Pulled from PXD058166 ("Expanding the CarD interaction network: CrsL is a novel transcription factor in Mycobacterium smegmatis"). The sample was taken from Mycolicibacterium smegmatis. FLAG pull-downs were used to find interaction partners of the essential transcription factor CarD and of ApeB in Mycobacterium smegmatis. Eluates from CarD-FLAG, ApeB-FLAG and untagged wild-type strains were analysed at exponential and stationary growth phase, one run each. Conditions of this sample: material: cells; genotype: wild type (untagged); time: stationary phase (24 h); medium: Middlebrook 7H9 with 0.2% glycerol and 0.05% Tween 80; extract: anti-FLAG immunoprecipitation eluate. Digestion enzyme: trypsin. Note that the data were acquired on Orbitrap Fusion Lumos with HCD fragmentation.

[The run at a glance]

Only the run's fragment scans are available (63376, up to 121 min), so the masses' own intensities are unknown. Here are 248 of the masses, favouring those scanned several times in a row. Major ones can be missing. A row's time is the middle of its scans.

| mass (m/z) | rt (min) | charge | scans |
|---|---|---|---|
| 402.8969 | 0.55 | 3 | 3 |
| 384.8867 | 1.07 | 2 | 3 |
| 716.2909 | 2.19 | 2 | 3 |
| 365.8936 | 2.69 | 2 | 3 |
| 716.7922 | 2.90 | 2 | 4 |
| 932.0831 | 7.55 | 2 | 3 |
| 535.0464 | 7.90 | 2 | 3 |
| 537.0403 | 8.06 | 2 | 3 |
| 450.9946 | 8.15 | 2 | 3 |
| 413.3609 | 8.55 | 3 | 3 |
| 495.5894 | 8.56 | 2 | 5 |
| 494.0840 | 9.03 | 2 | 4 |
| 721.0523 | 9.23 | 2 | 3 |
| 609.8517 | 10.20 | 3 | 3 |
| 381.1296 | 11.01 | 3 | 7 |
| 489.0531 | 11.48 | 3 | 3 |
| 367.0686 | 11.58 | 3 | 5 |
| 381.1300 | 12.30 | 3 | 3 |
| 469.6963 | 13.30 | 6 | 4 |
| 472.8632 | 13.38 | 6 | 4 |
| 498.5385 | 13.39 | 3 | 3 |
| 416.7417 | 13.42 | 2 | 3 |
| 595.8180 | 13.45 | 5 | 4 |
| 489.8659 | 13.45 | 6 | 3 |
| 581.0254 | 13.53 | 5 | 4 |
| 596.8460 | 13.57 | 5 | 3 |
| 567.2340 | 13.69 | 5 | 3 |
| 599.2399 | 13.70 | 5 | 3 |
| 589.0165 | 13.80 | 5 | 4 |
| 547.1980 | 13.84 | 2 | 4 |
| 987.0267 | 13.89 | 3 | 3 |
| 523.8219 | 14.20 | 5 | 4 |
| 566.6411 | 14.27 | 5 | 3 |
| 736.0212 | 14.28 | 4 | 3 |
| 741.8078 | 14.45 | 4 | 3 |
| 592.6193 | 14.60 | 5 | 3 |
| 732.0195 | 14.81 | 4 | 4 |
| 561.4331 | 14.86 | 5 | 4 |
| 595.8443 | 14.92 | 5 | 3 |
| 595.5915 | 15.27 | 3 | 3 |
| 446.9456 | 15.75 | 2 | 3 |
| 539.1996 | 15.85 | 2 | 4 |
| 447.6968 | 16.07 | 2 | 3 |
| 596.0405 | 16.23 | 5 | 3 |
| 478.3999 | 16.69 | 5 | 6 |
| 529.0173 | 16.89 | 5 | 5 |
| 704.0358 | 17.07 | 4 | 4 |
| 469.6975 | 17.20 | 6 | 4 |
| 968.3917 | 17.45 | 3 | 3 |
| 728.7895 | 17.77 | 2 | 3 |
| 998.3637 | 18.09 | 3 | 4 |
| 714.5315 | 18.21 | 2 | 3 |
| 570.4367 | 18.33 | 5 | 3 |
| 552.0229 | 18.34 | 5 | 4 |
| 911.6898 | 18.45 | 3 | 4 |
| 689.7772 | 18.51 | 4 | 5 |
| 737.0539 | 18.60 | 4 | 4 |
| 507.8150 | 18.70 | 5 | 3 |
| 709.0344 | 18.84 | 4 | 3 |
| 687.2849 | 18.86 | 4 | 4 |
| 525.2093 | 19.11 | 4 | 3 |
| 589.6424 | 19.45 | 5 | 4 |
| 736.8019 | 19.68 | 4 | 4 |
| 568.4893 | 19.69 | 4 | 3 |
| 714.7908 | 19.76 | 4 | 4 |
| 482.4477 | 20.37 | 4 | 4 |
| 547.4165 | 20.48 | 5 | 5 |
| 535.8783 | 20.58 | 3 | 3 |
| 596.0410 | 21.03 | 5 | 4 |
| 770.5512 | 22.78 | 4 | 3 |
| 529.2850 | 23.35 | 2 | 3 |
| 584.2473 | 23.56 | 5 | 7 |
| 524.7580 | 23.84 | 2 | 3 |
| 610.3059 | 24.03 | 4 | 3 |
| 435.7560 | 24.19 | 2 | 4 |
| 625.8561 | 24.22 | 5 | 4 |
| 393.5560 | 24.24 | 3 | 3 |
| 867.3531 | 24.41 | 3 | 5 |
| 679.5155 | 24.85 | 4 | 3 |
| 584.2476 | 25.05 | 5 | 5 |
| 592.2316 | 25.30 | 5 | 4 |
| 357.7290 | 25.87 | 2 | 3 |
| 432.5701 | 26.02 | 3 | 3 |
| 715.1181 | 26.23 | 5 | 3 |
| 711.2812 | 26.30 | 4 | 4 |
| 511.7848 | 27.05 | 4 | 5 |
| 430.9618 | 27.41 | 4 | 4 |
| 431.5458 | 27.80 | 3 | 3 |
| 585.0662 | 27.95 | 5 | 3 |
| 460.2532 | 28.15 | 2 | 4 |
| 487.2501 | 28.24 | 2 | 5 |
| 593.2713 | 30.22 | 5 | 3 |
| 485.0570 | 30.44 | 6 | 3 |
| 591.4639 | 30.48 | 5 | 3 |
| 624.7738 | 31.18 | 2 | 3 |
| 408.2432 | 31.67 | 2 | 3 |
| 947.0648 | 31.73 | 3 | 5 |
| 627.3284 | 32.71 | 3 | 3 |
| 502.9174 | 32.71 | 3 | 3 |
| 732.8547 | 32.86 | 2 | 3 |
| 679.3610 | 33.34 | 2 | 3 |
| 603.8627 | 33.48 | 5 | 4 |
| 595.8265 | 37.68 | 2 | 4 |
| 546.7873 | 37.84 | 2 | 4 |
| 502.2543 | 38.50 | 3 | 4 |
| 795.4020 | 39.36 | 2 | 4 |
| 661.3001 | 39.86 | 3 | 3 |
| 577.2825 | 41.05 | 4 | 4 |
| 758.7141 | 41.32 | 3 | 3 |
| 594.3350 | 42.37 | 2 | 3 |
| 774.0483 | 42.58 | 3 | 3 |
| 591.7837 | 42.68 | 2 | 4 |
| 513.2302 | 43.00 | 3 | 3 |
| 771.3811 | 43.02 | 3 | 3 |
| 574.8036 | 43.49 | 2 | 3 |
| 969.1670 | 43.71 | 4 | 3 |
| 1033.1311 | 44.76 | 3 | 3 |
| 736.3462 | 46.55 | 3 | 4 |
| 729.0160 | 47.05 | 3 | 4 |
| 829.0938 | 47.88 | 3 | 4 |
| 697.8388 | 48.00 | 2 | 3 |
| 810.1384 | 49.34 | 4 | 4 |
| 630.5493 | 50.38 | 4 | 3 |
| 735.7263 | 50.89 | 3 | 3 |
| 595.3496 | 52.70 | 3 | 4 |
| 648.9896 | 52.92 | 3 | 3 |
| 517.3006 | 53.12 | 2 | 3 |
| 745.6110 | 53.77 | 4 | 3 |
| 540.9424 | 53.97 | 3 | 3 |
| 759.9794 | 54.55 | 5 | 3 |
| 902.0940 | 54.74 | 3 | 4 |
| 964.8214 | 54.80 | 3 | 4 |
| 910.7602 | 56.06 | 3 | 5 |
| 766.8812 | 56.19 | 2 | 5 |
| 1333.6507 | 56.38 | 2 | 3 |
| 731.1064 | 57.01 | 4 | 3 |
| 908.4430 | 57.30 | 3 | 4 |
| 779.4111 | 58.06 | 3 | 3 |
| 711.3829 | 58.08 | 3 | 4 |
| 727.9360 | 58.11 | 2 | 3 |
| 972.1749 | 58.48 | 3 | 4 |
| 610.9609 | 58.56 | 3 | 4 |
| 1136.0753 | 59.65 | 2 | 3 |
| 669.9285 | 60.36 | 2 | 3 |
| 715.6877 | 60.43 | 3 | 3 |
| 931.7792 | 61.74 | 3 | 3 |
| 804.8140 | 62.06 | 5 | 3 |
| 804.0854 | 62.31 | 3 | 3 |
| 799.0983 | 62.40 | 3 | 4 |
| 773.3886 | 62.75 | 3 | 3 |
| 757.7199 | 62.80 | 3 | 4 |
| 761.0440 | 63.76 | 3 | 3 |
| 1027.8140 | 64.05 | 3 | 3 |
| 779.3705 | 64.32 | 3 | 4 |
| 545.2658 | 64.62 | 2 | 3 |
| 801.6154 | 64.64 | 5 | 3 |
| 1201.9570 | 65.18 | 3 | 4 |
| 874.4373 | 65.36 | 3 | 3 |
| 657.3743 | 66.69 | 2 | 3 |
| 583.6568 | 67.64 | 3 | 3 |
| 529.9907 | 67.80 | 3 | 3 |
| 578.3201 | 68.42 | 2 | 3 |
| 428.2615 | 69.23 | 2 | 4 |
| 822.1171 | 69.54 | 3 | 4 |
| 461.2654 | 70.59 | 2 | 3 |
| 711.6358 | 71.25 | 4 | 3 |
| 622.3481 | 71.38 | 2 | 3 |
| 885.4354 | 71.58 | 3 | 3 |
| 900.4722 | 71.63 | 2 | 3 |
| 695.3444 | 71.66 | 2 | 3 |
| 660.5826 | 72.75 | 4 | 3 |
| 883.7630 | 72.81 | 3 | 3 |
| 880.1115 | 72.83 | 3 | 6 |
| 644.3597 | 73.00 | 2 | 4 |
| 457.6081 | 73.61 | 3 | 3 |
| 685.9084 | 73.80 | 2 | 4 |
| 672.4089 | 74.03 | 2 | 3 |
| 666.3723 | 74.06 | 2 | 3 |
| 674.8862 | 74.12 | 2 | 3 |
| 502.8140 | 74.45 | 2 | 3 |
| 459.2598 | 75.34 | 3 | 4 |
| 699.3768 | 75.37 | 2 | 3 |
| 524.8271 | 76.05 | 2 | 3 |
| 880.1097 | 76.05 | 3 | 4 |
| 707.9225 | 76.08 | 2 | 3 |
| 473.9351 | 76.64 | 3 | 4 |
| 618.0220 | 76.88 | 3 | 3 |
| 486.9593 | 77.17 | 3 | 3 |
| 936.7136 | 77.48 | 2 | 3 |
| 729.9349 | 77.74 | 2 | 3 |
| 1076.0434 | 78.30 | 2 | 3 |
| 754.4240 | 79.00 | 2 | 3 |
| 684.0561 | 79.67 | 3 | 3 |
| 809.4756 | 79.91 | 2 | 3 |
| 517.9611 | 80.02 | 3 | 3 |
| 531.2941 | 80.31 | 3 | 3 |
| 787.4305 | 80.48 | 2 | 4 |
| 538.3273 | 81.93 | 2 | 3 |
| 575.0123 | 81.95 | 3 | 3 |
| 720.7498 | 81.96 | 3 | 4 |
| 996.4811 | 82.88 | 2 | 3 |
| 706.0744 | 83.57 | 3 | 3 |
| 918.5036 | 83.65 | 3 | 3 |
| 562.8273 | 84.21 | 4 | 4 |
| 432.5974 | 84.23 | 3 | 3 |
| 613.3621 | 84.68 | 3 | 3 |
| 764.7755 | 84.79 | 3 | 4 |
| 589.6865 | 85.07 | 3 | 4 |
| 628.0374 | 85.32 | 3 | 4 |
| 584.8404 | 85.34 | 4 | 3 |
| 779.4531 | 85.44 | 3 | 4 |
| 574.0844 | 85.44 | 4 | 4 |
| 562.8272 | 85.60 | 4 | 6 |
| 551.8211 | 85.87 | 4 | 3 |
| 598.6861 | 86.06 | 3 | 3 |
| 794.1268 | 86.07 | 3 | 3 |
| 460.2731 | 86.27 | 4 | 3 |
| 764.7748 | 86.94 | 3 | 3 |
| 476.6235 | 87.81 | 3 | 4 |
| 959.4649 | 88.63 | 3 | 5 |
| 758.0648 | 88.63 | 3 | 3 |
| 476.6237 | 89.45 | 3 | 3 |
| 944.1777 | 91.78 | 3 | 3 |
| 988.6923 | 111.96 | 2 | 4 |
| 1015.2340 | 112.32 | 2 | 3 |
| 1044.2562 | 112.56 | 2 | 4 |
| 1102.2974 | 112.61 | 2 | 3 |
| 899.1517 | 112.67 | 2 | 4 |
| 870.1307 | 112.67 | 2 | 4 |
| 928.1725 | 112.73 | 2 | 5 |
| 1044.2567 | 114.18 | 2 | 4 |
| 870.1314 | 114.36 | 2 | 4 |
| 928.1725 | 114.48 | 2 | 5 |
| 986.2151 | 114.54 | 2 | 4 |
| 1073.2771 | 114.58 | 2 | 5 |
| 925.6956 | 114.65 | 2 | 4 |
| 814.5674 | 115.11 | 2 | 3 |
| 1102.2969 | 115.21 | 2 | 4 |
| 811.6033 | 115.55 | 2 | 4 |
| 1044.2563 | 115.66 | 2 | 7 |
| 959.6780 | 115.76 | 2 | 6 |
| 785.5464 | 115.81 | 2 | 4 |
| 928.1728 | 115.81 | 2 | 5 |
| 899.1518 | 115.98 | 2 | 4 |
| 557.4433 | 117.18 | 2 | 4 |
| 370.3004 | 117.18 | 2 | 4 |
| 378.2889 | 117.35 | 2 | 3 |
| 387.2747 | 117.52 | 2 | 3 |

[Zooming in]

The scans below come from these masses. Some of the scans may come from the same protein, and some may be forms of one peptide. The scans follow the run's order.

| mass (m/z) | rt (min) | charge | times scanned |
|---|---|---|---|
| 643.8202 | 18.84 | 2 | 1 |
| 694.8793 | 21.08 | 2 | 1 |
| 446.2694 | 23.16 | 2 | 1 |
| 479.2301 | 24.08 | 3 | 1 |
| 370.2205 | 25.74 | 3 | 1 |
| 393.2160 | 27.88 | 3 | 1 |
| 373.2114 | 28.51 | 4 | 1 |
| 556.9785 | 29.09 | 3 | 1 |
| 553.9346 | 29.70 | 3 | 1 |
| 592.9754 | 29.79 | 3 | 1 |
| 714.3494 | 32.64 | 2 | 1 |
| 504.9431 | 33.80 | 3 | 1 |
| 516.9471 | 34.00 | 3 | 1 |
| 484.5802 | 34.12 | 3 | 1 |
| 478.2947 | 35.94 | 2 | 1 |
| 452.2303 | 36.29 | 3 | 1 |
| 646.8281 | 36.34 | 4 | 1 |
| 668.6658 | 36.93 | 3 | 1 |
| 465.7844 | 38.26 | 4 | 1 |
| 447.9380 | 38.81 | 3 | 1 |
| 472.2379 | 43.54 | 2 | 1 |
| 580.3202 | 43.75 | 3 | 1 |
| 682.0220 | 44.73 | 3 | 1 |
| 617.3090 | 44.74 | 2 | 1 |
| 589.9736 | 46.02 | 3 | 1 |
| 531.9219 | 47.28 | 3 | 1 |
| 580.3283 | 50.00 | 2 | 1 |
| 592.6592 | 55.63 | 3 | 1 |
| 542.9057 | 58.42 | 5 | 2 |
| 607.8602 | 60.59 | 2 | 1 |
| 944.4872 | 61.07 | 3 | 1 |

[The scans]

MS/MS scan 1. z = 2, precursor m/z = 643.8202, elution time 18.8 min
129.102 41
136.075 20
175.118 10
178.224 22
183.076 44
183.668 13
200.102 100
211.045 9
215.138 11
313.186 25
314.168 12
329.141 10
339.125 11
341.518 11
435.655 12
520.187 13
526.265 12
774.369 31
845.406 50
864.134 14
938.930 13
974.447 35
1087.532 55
Potential peptides:
1. AQLEAENDVAAR [90%]
Annotation:
* 175.118 = y1
* 183.076 = b2-NH3
* 200.102 = b2
* 313.186 = b3
* 314.168 = LEA internal
* 774.369 = y7
* 845.406 = y8
* 974.447 = y9
* 1087.532 = y10

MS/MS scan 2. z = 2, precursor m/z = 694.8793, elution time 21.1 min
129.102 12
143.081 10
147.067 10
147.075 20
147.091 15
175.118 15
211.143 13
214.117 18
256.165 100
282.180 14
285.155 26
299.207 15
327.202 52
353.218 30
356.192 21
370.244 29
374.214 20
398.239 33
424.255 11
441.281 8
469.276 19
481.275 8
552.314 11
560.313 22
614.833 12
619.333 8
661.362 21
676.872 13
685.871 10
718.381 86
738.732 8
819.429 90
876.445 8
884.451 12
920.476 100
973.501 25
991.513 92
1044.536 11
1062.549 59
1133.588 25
Potential peptides:
1. AALAAATTGTSVAQR [99%]
Annotation:
* 143.081 = b2
* 175.118 = y1
* 214.117 = AAA internal
* 256.165 = b3
* 299.207 = a4
* 327.202 = b4
* 370.244 = a5
* 374.214 = y3
* 398.239 = b5
* 441.281 = a6
* 469.276 = b6
* 552.314 = b7-H2O
* 560.313 = y5
* 614.833 = y13-H2O(2+)
* 661.362 = y6
* 685.871 = parent-H2O(2+)
* 718.381 = y7
* 819.429 = y8
* 920.476 = y9
* 973.501 = y10-H2O
* 991.513 = y10
* 1044.536 = y11-H2O
* 1062.549 = y11
* 1133.588 = y12

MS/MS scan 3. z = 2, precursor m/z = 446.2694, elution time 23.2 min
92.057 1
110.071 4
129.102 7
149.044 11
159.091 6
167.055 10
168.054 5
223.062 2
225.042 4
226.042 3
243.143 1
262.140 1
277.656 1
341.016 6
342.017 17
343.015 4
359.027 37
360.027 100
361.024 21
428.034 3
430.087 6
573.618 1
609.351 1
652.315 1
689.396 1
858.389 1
Potential peptides:
1. KIKDFGIA [60%]
Annotation:
* 689.396 = b6

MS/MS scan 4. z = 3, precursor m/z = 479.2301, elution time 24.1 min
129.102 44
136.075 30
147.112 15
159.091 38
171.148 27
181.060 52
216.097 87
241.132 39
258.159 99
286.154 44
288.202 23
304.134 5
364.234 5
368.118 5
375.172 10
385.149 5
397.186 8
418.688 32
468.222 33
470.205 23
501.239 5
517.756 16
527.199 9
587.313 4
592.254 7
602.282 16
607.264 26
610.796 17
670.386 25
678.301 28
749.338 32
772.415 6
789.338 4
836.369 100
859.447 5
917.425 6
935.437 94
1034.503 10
Potential peptides:
1. [-17.0265]-QFELTMSPDLSGK [90%]
Annotation:
* 129.102 = y1-H2O
* 147.112 = y1
* 468.222 = y9(2+)
* 501.239 = b4
* 602.282 = b5
* 917.425 = b8
* 935.437 = y9

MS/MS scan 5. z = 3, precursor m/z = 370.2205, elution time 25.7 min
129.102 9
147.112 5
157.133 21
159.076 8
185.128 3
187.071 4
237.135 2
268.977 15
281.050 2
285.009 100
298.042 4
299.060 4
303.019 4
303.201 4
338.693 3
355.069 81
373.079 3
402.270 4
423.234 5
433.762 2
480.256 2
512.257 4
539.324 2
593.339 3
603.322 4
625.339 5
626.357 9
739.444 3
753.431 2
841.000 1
Potential peptides:
1. IAEGAKVVGHK [45%]
Annotation:
* 129.102 = y1-H2O
* 147.112 = y1
* 157.133 = a2
* 185.128 = b2
* 423.234 = y4-NH3
* 539.324 = y5

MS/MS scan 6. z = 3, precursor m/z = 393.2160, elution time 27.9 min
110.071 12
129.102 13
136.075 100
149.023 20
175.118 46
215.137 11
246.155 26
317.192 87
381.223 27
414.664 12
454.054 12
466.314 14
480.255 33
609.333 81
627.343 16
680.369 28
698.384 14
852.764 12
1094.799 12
Potential peptides:
1. ELRLDAYAAR [99%]
Annotation:
* 136.075 = imm Y
* 175.118 = y1
* 215.137 = a2
* 246.155 = y2
* 317.192 = y3
* 381.223 = b3-H2O
* 480.255 = y4
* 609.333 = b5-H2O
* 627.343 = b5
* 680.369 = b6-H2O
* 698.384 = b6

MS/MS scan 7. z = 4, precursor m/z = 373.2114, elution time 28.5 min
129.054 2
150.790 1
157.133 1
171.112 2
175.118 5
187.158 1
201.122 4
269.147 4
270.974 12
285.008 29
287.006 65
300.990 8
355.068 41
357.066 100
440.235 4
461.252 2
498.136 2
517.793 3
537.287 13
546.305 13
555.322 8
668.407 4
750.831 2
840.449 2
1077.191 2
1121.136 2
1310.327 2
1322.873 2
Potential peptides:
1. IGDIGLLRDPGAHR [90%]
Annotation:
* 171.112 = b2
* 175.118 = y1
* 269.147 = y5(2+)
* 440.235 = y4
* 461.252 = y8(2+)
* 517.793 = y9(2+)
* 537.287 = y5
* 546.305 = y10(2+)

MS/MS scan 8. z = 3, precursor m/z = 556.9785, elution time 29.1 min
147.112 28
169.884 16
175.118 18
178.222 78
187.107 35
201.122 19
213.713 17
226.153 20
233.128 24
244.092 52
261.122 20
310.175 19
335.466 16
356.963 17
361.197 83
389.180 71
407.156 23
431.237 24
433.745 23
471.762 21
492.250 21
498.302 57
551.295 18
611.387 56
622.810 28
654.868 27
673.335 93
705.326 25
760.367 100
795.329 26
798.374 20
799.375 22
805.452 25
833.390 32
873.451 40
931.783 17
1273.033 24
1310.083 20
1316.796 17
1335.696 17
Potential peptides:
1. RILDIPKQQTDWR [99%]
Annotation:
* 175.118 = y1
* 361.197 = y2
* 498.302 = b4
* 551.295 = parent-NH3(3+)
* 611.387 = b5
* 654.868 = b11(2+)
* 705.326 = y5
* 833.390 = y6

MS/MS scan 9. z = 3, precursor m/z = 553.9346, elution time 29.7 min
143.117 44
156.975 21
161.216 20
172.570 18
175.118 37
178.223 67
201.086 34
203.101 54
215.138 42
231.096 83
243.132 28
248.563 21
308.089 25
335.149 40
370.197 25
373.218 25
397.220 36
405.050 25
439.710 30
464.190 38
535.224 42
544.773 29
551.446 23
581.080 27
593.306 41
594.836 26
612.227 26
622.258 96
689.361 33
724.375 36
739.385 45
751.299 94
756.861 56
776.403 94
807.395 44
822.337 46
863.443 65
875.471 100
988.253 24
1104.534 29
Potential peptides:
1. FGVGHLQVAESAEC[+57.0215]R [99%]
Annotation:
* 175.118 = y1
* 335.149 = y2
* 370.197 = b7(2+)
* 464.190 = y3
* 535.224 = y4
* 622.258 = y5
* 739.385 = b7
* 751.299 = y6
* 756.861 = y14(2+)
* 822.337 = y7

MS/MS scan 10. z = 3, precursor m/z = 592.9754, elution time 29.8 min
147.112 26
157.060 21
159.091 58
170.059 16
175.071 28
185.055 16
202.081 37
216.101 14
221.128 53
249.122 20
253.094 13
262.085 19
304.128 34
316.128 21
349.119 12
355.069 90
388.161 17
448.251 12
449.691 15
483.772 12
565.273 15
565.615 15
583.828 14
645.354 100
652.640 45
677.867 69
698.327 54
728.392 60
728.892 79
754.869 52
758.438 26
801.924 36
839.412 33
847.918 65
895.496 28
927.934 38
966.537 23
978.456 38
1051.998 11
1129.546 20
Potential peptides:
1. SSFTSTTVAHLPSGASVK [99%]
Annotation:
* 147.112 = y1
* 157.060 = b2-H2O
* 175.071 = b2
* 304.128 = b3-H2O
* 448.251 = y9(2+)
* 483.772 = y10(2+)
* 583.828 = y12(2+)
* 645.354 = y7
* 677.867 = y14(2+)
* 728.392 = y15(2+)
* 728.892 = y15(2+) iso1
* 758.438 = y8
* 801.924 = y16(2+)
* 895.496 = y9
* 966.537 = y10

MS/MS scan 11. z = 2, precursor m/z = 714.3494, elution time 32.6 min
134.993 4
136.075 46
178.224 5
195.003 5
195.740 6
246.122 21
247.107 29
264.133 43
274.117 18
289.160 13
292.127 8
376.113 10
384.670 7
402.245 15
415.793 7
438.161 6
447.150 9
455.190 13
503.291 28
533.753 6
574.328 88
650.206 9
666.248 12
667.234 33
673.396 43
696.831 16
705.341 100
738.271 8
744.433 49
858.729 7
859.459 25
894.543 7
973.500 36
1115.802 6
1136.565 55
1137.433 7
Potential peptides:
1. QYYNDAVATLNR [99%]
Annotation:
* 136.075 = imm Y
* 264.133 = a2
* 274.117 = b2-H2O
* 289.160 = y2
* 292.127 = b2
* 402.245 = y3
* 438.161 = b3-NH3
* 455.190 = b3
* 503.291 = y4
* 574.328 = y5
* 666.248 = b5-H2O
* 667.234 = b5-NH3
* 673.396 = y6
* 705.341 = parent-H2O(2+)
* 738.271 = b6-NH3
* 744.433 = y7
* 859.459 = y8
* 973.500 = y9
* 1136.565 = y10

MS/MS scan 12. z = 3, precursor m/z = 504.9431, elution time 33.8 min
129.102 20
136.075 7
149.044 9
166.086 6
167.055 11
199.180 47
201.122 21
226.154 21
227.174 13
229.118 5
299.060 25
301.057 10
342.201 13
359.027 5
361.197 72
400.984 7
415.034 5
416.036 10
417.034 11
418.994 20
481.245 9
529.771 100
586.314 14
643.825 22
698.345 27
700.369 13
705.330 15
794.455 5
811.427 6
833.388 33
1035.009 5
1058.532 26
Against scan 8, the neutral mass is about 156.11 Da lighter. Recurring here: that scan's y2, y5 and y6. Shifted by that mass: scan 8's b4 to 342.201 (b3 here).
Potential peptides:
1. ILDIPKQQTDWR [99%]
Annotation:
* 199.180 = a2
* 201.122 = LD-CO internal
* 226.154 = PK internal
* 227.174 = b2
* 229.118 = LD internal
* 342.201 = b3
* 361.197 = y2
* 481.245 = y7(2+)
* 529.771 = y8(2+)
* 586.314 = y9(2+)
* 643.825 = y10(2+)
* 698.345 = PKQQTD internal
* 700.369 = y11(2+)
* 705.330 = y5
* 833.388 = y6
* 1058.532 = y8

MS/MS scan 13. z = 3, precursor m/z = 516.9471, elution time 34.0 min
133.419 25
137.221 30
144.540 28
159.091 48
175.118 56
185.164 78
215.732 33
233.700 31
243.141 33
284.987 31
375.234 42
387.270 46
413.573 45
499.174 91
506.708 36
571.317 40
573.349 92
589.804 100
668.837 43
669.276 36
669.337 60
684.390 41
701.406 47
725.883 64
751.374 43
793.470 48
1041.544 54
Potential peptides:
1. VLASHGDAPQWLVR [99%]
Annotation:
* 159.091 = imm W
* 175.118 = y1
* 185.164 = a2
* 387.270 = y3
* 573.349 = y4
* 589.804 = y10(2+)
* 668.837 = y12(2+)
* 669.337 = y12(2+) iso1
* 701.406 = y5
* 751.374 = b8
* 1041.544 = y9

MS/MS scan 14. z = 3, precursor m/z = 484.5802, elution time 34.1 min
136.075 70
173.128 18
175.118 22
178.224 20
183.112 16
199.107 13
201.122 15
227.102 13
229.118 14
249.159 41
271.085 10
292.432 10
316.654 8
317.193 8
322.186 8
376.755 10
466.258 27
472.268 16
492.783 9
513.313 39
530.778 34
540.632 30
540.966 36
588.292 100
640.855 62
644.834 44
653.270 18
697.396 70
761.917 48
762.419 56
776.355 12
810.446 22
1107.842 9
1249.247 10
Potential peptides:
1. YLDEFRDPVAAR [99%]
Annotation:
* 136.075 = imm Y
* 175.118 = y1
* 201.122 = LD-CO internal
* 229.118 = LD internal
* 249.159 = a2
* 317.193 = y3
* 466.258 = y8(2+)
* 513.313 = y5
* 530.778 = y9(2+)
* 588.292 = y10(2+)
* 644.834 = y11(2+)

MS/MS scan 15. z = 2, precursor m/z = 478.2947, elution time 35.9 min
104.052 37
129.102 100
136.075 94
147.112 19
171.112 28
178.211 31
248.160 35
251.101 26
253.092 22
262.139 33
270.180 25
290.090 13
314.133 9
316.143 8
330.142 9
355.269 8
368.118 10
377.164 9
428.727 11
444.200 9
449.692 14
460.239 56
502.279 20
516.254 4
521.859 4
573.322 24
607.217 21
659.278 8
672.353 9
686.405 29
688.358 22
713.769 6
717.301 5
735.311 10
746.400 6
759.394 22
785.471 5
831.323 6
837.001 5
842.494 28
Potential peptides:
1. IGVILPDTK [99%]
Annotation:
* 129.102 = y1-H2O
* 147.112 = y1
* 171.112 = b2
* 248.160 = y2
* 270.180 = b3
* 314.133 = PDT internal
* 460.239 = y4
* 573.322 = y5
* 686.405 = y6
* 785.471 = y7
* 842.494 = y8

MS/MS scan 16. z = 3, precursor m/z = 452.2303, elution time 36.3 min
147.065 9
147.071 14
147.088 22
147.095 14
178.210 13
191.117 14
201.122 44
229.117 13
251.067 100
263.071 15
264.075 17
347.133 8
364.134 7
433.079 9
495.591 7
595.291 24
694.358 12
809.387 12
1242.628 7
Potential peptides:
1. DIAFVDVPGHER [90%]
Annotation:
* 201.122 = a2
* 229.117 = b2
* 595.291 = y5
* 694.358 = y6
* 809.387 = y7

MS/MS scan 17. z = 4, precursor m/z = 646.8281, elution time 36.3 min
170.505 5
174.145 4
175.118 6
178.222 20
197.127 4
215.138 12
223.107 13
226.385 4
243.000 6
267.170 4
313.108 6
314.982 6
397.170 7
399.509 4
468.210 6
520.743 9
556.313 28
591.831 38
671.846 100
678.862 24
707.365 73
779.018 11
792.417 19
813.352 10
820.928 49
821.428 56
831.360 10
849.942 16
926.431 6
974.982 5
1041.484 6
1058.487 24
Potential peptides:
1. GSEHYVGTLGGLAC[+57.0215]AGSPIREPVTR [90%]
Annotation:
* 175.118 = y1
* 197.127 = PV internal
* 215.138 = TL internal
* 520.743 = b11-H2O(2+)
* 556.313 = y10(2+)
* 591.831 = y11(2+)
* 671.846 = y12(2+)
* 707.365 = y13(2+)
* 792.417 = y15(2+)
* 813.352 = b8-H2O
* 820.928 = y16(2+)
* 821.428 = y16(2+) iso1
* 831.360 = b8
* 926.431 = b9-H2O
* 1058.487 = b11

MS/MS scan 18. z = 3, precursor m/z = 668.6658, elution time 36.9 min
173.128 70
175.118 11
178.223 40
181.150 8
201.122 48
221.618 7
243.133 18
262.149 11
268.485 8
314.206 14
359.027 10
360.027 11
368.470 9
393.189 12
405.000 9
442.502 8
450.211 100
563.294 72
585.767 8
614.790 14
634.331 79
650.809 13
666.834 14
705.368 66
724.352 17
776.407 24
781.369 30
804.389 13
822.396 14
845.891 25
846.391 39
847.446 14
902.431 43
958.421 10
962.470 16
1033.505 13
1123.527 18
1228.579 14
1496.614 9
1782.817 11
Potential peptides:
1. SLLENDGNKADAAAALGMSR [99%]
Annotation:
* 173.128 = a2
* 175.118 = y1
* 201.122 = b2
* 243.133 = LE internal
* 262.149 = y2
* 314.206 = b3
* 393.189 = y3
* 450.211 = y4
* 563.294 = y5
* 614.790 = b12(2+)
* 634.331 = y6
* 666.834 = y14(2+)
* 705.368 = y7
* 724.352 = y15(2+)
* 776.407 = y8
* 781.369 = y16(2+)
* 845.891 = y17(2+)
* 846.391 = y17(2+) iso1
* 847.446 = y9
* 902.431 = y18(2+)
* 962.470 = y10
* 1033.505 = y11
* 1228.579 = b12

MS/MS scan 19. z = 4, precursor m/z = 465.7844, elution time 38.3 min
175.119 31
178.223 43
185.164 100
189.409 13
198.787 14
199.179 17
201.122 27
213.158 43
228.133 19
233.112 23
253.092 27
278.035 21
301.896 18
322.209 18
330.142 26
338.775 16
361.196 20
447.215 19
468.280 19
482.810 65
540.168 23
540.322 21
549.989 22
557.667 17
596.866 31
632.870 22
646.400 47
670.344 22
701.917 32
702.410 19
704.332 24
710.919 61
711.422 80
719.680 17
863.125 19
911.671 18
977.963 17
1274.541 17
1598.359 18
Potential peptides:
1. IVAGVEVLDVRPAPLRR [90%]
Annotation:
* 175.119 = y1
* 185.164 = a2
* 213.158 = b2
* 228.133 = VAG internal
* 322.209 = y8(3+)
* 482.810 = y8(2+)
* 540.322 = y9(2+)
* 549.989 = y15(3+)
* 596.866 = y10(2+)
* 646.400 = y11(2+)
* 701.917 = y12-H2O(2+)
* 702.410 = y12-NH3(2+)
* 710.919 = y12(2+)
* 711.422 = y12(2+) iso1

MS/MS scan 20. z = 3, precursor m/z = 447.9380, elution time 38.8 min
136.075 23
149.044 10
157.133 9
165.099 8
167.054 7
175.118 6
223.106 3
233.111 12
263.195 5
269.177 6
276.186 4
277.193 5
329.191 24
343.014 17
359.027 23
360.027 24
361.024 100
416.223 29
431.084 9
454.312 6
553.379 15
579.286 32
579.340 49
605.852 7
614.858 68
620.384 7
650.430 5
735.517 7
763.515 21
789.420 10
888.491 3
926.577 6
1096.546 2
Potential peptides:
1. IALRVPLYSPGR [99%]
Annotation:
* 136.075 = imm Y
* 157.133 = a2
* 165.099 = y3(2+)
* 175.118 = y1
* 277.193 = b5(2+)
* 329.191 = y3
* 416.223 = y4
* 454.312 = b4
* 553.379 = b5
* 579.286 = y5
* 579.340 = y10(2+)
* 605.852 = y11-H2O(2+)
* 614.858 = y11(2+)
* 650.430 = b6
* 735.517 = a7
* 763.515 = b7
* 789.420 = y7
* 888.491 = y8
* 926.577 = b8

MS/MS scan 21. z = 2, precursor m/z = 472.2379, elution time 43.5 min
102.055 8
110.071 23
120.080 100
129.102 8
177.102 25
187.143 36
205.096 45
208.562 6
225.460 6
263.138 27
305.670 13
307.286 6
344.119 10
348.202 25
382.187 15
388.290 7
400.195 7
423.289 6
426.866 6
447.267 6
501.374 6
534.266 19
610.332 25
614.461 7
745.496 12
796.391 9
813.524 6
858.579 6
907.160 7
Potential peptides: unknown

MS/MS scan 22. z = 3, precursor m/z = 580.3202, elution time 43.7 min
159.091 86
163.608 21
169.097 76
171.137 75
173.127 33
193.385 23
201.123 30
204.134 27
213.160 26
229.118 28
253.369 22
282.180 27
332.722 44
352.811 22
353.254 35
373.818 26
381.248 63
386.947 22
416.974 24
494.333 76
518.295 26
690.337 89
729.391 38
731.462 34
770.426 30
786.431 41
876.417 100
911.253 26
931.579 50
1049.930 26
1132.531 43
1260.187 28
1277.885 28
Potential peptides:
1. PAIVLIGAQWGDEGKGK [99%]
Annotation:
* 159.091 = imm W
* 169.097 = b2
* 204.134 = y2
* 213.160 = IV internal
* 282.180 = b3
* 353.254 = a4
* 381.248 = b4
* 494.333 = b5
* 518.295 = y5
* 690.337 = y7
* 729.391 = y14(2+)
* 876.417 = y8
* 1132.531 = y11

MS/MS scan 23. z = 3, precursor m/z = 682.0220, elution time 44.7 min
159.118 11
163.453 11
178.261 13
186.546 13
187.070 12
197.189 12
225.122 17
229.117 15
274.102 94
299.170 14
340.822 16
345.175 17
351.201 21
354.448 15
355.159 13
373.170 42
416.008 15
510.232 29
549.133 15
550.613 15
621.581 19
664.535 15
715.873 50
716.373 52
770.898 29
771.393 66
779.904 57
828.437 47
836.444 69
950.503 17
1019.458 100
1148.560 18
Potential peptides:
1. SGEVLQGLLKPNEC[+57.0215]PAFGK [90%]
Annotation:
* 187.070 = GE internal
* 229.117 = EV internal
* 274.102 = b3
* 299.170 = LQG internal
* 345.175 = a4
* 351.201 = y3
* 355.159 = b4-H2O
* 373.170 = b4
* 510.232 = y9(2+)
* 715.873 = y13(2+)
* 716.373 = y13(2+) iso1
* 770.898 = y14-H2O(2+)
* 771.393 = y14-NH3(2+)
* 779.904 = y14(2+)
* 836.444 = y15(2+)
* 950.503 = y17(2+)
* 1019.458 = y9

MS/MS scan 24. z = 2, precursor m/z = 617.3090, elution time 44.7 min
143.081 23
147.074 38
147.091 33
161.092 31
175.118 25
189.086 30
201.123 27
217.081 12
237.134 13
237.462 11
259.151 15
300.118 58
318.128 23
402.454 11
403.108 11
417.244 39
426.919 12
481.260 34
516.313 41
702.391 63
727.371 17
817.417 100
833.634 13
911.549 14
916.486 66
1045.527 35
Potential peptides:
1. TSEVDWVLER [99%]
Annotation:
* 161.092 = a2
* 175.118 = y1
* 189.086 = b2
* 217.081 = SE internal
* 300.118 = b3-H2O
* 318.128 = b3
* 417.244 = y3
* 516.313 = y4
* 702.391 = y5
* 817.417 = y6
* 916.486 = y7
* 1045.527 = y8

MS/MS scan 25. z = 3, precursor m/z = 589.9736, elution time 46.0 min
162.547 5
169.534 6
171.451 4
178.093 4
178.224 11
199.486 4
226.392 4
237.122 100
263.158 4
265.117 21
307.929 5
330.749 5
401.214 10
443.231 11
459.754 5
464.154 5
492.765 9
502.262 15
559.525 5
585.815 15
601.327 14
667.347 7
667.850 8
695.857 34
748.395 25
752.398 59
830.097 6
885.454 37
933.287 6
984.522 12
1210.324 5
Potential peptides:
1. TYLGYSVVHFVTPER [99%]
Annotation:
* 237.122 = a2
* 265.117 = b2
* 401.214 = y3
* 443.231 = y7(2+)
* 492.765 = y8(2+)
* 502.262 = y4
* 585.815 = y10(2+)
* 601.327 = y5
* 667.347 = y11(2+)
* 667.850 = y11(2+) iso1
* 695.857 = y12(2+)
* 748.395 = y6
* 752.398 = y13(2+)
* 885.454 = y7
* 984.522 = y8

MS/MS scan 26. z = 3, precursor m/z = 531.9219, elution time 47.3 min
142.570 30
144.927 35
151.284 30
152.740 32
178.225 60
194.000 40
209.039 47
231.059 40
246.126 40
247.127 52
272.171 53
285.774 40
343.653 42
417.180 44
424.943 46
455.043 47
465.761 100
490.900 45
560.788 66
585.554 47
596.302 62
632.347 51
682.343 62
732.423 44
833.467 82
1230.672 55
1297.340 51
Potential peptides:
1. DDATAILDDADRFR [60%]
Annotation:
* 231.059 = b2
* 560.788 = y9(2+)
* 596.302 = y10(2+)
* 682.343 = y12(2+)

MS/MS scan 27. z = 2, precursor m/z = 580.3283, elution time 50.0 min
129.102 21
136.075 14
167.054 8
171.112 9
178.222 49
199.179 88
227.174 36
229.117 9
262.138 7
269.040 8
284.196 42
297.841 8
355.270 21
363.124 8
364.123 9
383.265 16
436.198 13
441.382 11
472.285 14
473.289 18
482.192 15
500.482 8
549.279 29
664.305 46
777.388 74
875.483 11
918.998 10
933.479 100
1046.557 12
Potential peptides:
1. ILGVIDLTC[+57.0215]R [99%]
Annotation:
* 171.112 = LG internal
* 199.179 = a2
* 227.174 = b2
* 229.117 = ID internal
* 284.196 = b3
* 355.270 = a4
* 383.265 = b4
* 436.198 = y3
* 549.279 = y4
* 664.305 = y5
* 777.388 = y6
* 933.479 = y8
* 1046.557 = y9

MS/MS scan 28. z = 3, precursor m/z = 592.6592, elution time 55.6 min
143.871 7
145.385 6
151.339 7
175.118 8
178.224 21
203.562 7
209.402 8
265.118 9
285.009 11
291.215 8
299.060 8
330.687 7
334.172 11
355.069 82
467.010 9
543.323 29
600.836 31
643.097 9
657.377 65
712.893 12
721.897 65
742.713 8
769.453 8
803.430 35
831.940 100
Potential peptides:
1. LGYELDSLRGELAALR [90%]
Annotation:
* 175.118 = y1
* 334.172 = b3
* 543.323 = y10(2+)
* 600.836 = y11(2+)
* 657.377 = y12(2+)
* 712.893 = y13-H2O(2+)
* 721.897 = y13(2+)
* 803.430 = y14(2+)
* 831.940 = y15(2+)

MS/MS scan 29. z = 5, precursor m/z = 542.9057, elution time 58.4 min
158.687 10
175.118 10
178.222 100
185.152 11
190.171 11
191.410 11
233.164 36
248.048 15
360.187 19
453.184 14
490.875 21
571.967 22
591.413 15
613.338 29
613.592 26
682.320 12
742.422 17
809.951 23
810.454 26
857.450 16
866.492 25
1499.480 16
Potential peptides: no confident match

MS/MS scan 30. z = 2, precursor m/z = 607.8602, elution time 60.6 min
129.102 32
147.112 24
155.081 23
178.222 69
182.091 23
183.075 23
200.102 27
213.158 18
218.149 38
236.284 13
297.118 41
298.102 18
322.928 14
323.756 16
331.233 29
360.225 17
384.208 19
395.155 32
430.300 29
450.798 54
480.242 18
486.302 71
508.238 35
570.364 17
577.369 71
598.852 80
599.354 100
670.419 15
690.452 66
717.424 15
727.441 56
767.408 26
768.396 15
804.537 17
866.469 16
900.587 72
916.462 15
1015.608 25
Potential peptides:
1. QADPLLFVLAK [99%]
Annotation:
* 129.102 = y1-H2O
* 147.112 = y1
* 182.091 = b2-H2O
* 183.075 = b2-NH3
* 200.102 = b2
* 213.158 = VL internal
* 218.149 = y2
* 297.118 = b3-H2O
* 298.102 = b3-NH3
* 331.233 = y3
* 360.225 = LFV internal
* 395.155 = b4-NH3
* 430.300 = y4
* 450.798 = y8(2+)
* 508.238 = b5-NH3
* 570.364 = PLLFV internal
* 577.369 = y5
* 598.852 = parent-H2O(2+)
* 599.354 = parent-H2O(2+) iso1
* 690.452 = y6
* 767.408 = b7-H2O
* 768.396 = b7-NH3
* 866.469 = b8-H2O
* 900.587 = y8
* 1015.608 = y9

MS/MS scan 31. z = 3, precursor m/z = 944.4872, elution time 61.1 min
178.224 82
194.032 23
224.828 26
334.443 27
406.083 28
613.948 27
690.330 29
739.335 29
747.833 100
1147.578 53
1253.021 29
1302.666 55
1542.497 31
Potential peptides:
1. AREQFLSTGALQPDAVASSVLNSWQR [60%]
Annotation:
* 690.330 = y5
* 1147.578 = y10
* 1302.666 = b12

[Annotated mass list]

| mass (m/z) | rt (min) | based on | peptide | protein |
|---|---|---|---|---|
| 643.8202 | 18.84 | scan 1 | AQLEAENDVAAR | Alpha/beta hydrolase (A0R0N6) |
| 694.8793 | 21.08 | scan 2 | AALAAATTGTSVAQR | LemA protein (A0QWU1) |
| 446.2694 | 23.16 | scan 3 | KIKDFGIA (uncertain) | mimR, if the peptide is right |
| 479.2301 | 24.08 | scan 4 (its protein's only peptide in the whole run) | [-17.0265]-QFELTMSPDLSGK | Membrane acyltransferase (I7G2Z7) (rests on one peptide) |
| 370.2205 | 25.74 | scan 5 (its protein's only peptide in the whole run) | IAEGAKVVGHK (only a guess) | 2-keto-4-pentenoate hydratase (A0R4S8), if the peptide is right (rests on one peptide) |
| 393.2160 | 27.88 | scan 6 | ELRLDAYAAR | Alpha/beta hydrolase (A0R0N6) |
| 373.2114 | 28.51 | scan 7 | IGDIGLLRDPGAHR | Selenocysteine-specific translation elongation factor, SelB (I7FYX6) |
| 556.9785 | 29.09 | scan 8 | RILDIPKQQTDWR | Alpha/beta hydrolase (A0R0N6) |
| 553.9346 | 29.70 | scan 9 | FGVGHLQVAESAEC[+57.0215]R | Hydrogenase expression/formation protein HypD (I7FIS4) |
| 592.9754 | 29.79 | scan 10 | SSFTSTTVAHLPSGASVK | mimR |
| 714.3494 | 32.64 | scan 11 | QYYNDAVATLNR | LemA protein (A0QWU1) |
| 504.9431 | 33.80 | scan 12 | ILDIPKQQTDWR | Alpha/beta hydrolase (A0R0N6) |
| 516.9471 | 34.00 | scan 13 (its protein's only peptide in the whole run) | VLASHGDAPQWLVR | Gaba permease (A0R5H8) (rests on one peptide) |
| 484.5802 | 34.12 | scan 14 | YLDEFRDPVAAR | Hydrogenase expression/formation protein HypD (I7FIS4) |
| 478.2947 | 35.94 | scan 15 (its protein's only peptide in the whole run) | IGVILPDTK | D-xylose-binding periplasmic protein (A0R506) (rests on one peptide) |
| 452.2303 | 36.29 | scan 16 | DIAFVDVPGHER | Selenocysteine-specific translation elongation factor, SelB (I7FYX6) |
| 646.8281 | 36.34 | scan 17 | GSEHYVGTLGGLAC[+57.0215]AGSPIREPVTR | mimR |
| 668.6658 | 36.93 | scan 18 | SLLENDGNKADAAAALGMSR | mimR |
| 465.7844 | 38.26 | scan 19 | IVAGVEVLDVRPAPLRR | Selenocysteine-specific translation elongation factor, SelB (I7FYX6) |
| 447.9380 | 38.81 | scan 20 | IALRVPLYSPGR | Alpha/beta hydrolase (A0R0N6) |
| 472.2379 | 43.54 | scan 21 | no label | - |
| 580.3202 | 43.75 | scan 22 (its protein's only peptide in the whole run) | PAIVLIGAQWGDEGKGK | purA (rests on one peptide) |
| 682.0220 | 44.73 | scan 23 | SGEVLQGLLKPNEC[+57.0215]PAFGK | Hydrogenase expression/formation protein HypD (I7FIS4) |
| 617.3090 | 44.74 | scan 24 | TSEVDWVLER | DivIVA domain-containing protein (A0R2E5) |
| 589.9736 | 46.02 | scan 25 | TYLGYSVVHFVTPER | mimR |
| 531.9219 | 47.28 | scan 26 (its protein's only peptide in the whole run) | DDATAILDDADRFR (uncertain) | pyrB, if the peptide is right (rests on one peptide) |
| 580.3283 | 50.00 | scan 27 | ILGVIDLTC[+57.0215]R | mimR |
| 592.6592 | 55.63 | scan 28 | LGYELDSLRGELAALR | DivIVA domain-containing protein (A0R2E5) |
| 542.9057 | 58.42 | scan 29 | no label | - |
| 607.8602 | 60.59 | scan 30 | QADPLLFVLAK | mimR |
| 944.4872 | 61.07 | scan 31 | AREQFLSTGALQPDAVASSVLNSWQR (uncertain) | mimR, if the peptide is right |

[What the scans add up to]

- Scans 1, 6, 8, 12 and 20: 5 peptides of Alpha/beta hydrolase (MSMEG_4450, A0R0N6). These scans cover residues 48-57, 82-94 and 215-238 of its 311 residues.
- Scans 2 and 11: 2 peptides of LemA protein (MSMEG_3063, A0QWU1). These scans cover residues 78-92 and 141-152 of its 178 residues.
- Scans 7, 16 and 19: 3 peptides of Selenocysteine-specific translation elongation factor, SelB (MSMEI_1810, I7FYX6). These scans cover residues 52-63 and 301-331 of its 570 residues.
- Scans 9, 14 and 23: 3 peptides of Hydrogenase expression/formation protein HypD (MSMEI_2218, I7FIS4). These scans cover residues 3-14 and 300-333 of its 367 residues.
- Scans 10, 17, 18, 25, 27 and 30: 6 peptides of Propane 2-monooxygenase operon transcriptional activator MimR (mimR, A0QTU7). These scans cover residues 144-168, 170-179, 182-192, 264-281, 355-369 and 551-570 of its 583 residues. Scans 3 and 31 may belong here too.
- Scans 24 and 28: 2 peptides of DivIVA domain-containing protein (MSMEG_5083, A0R2E5). These scans cover residues 68-93 of its 127 residues.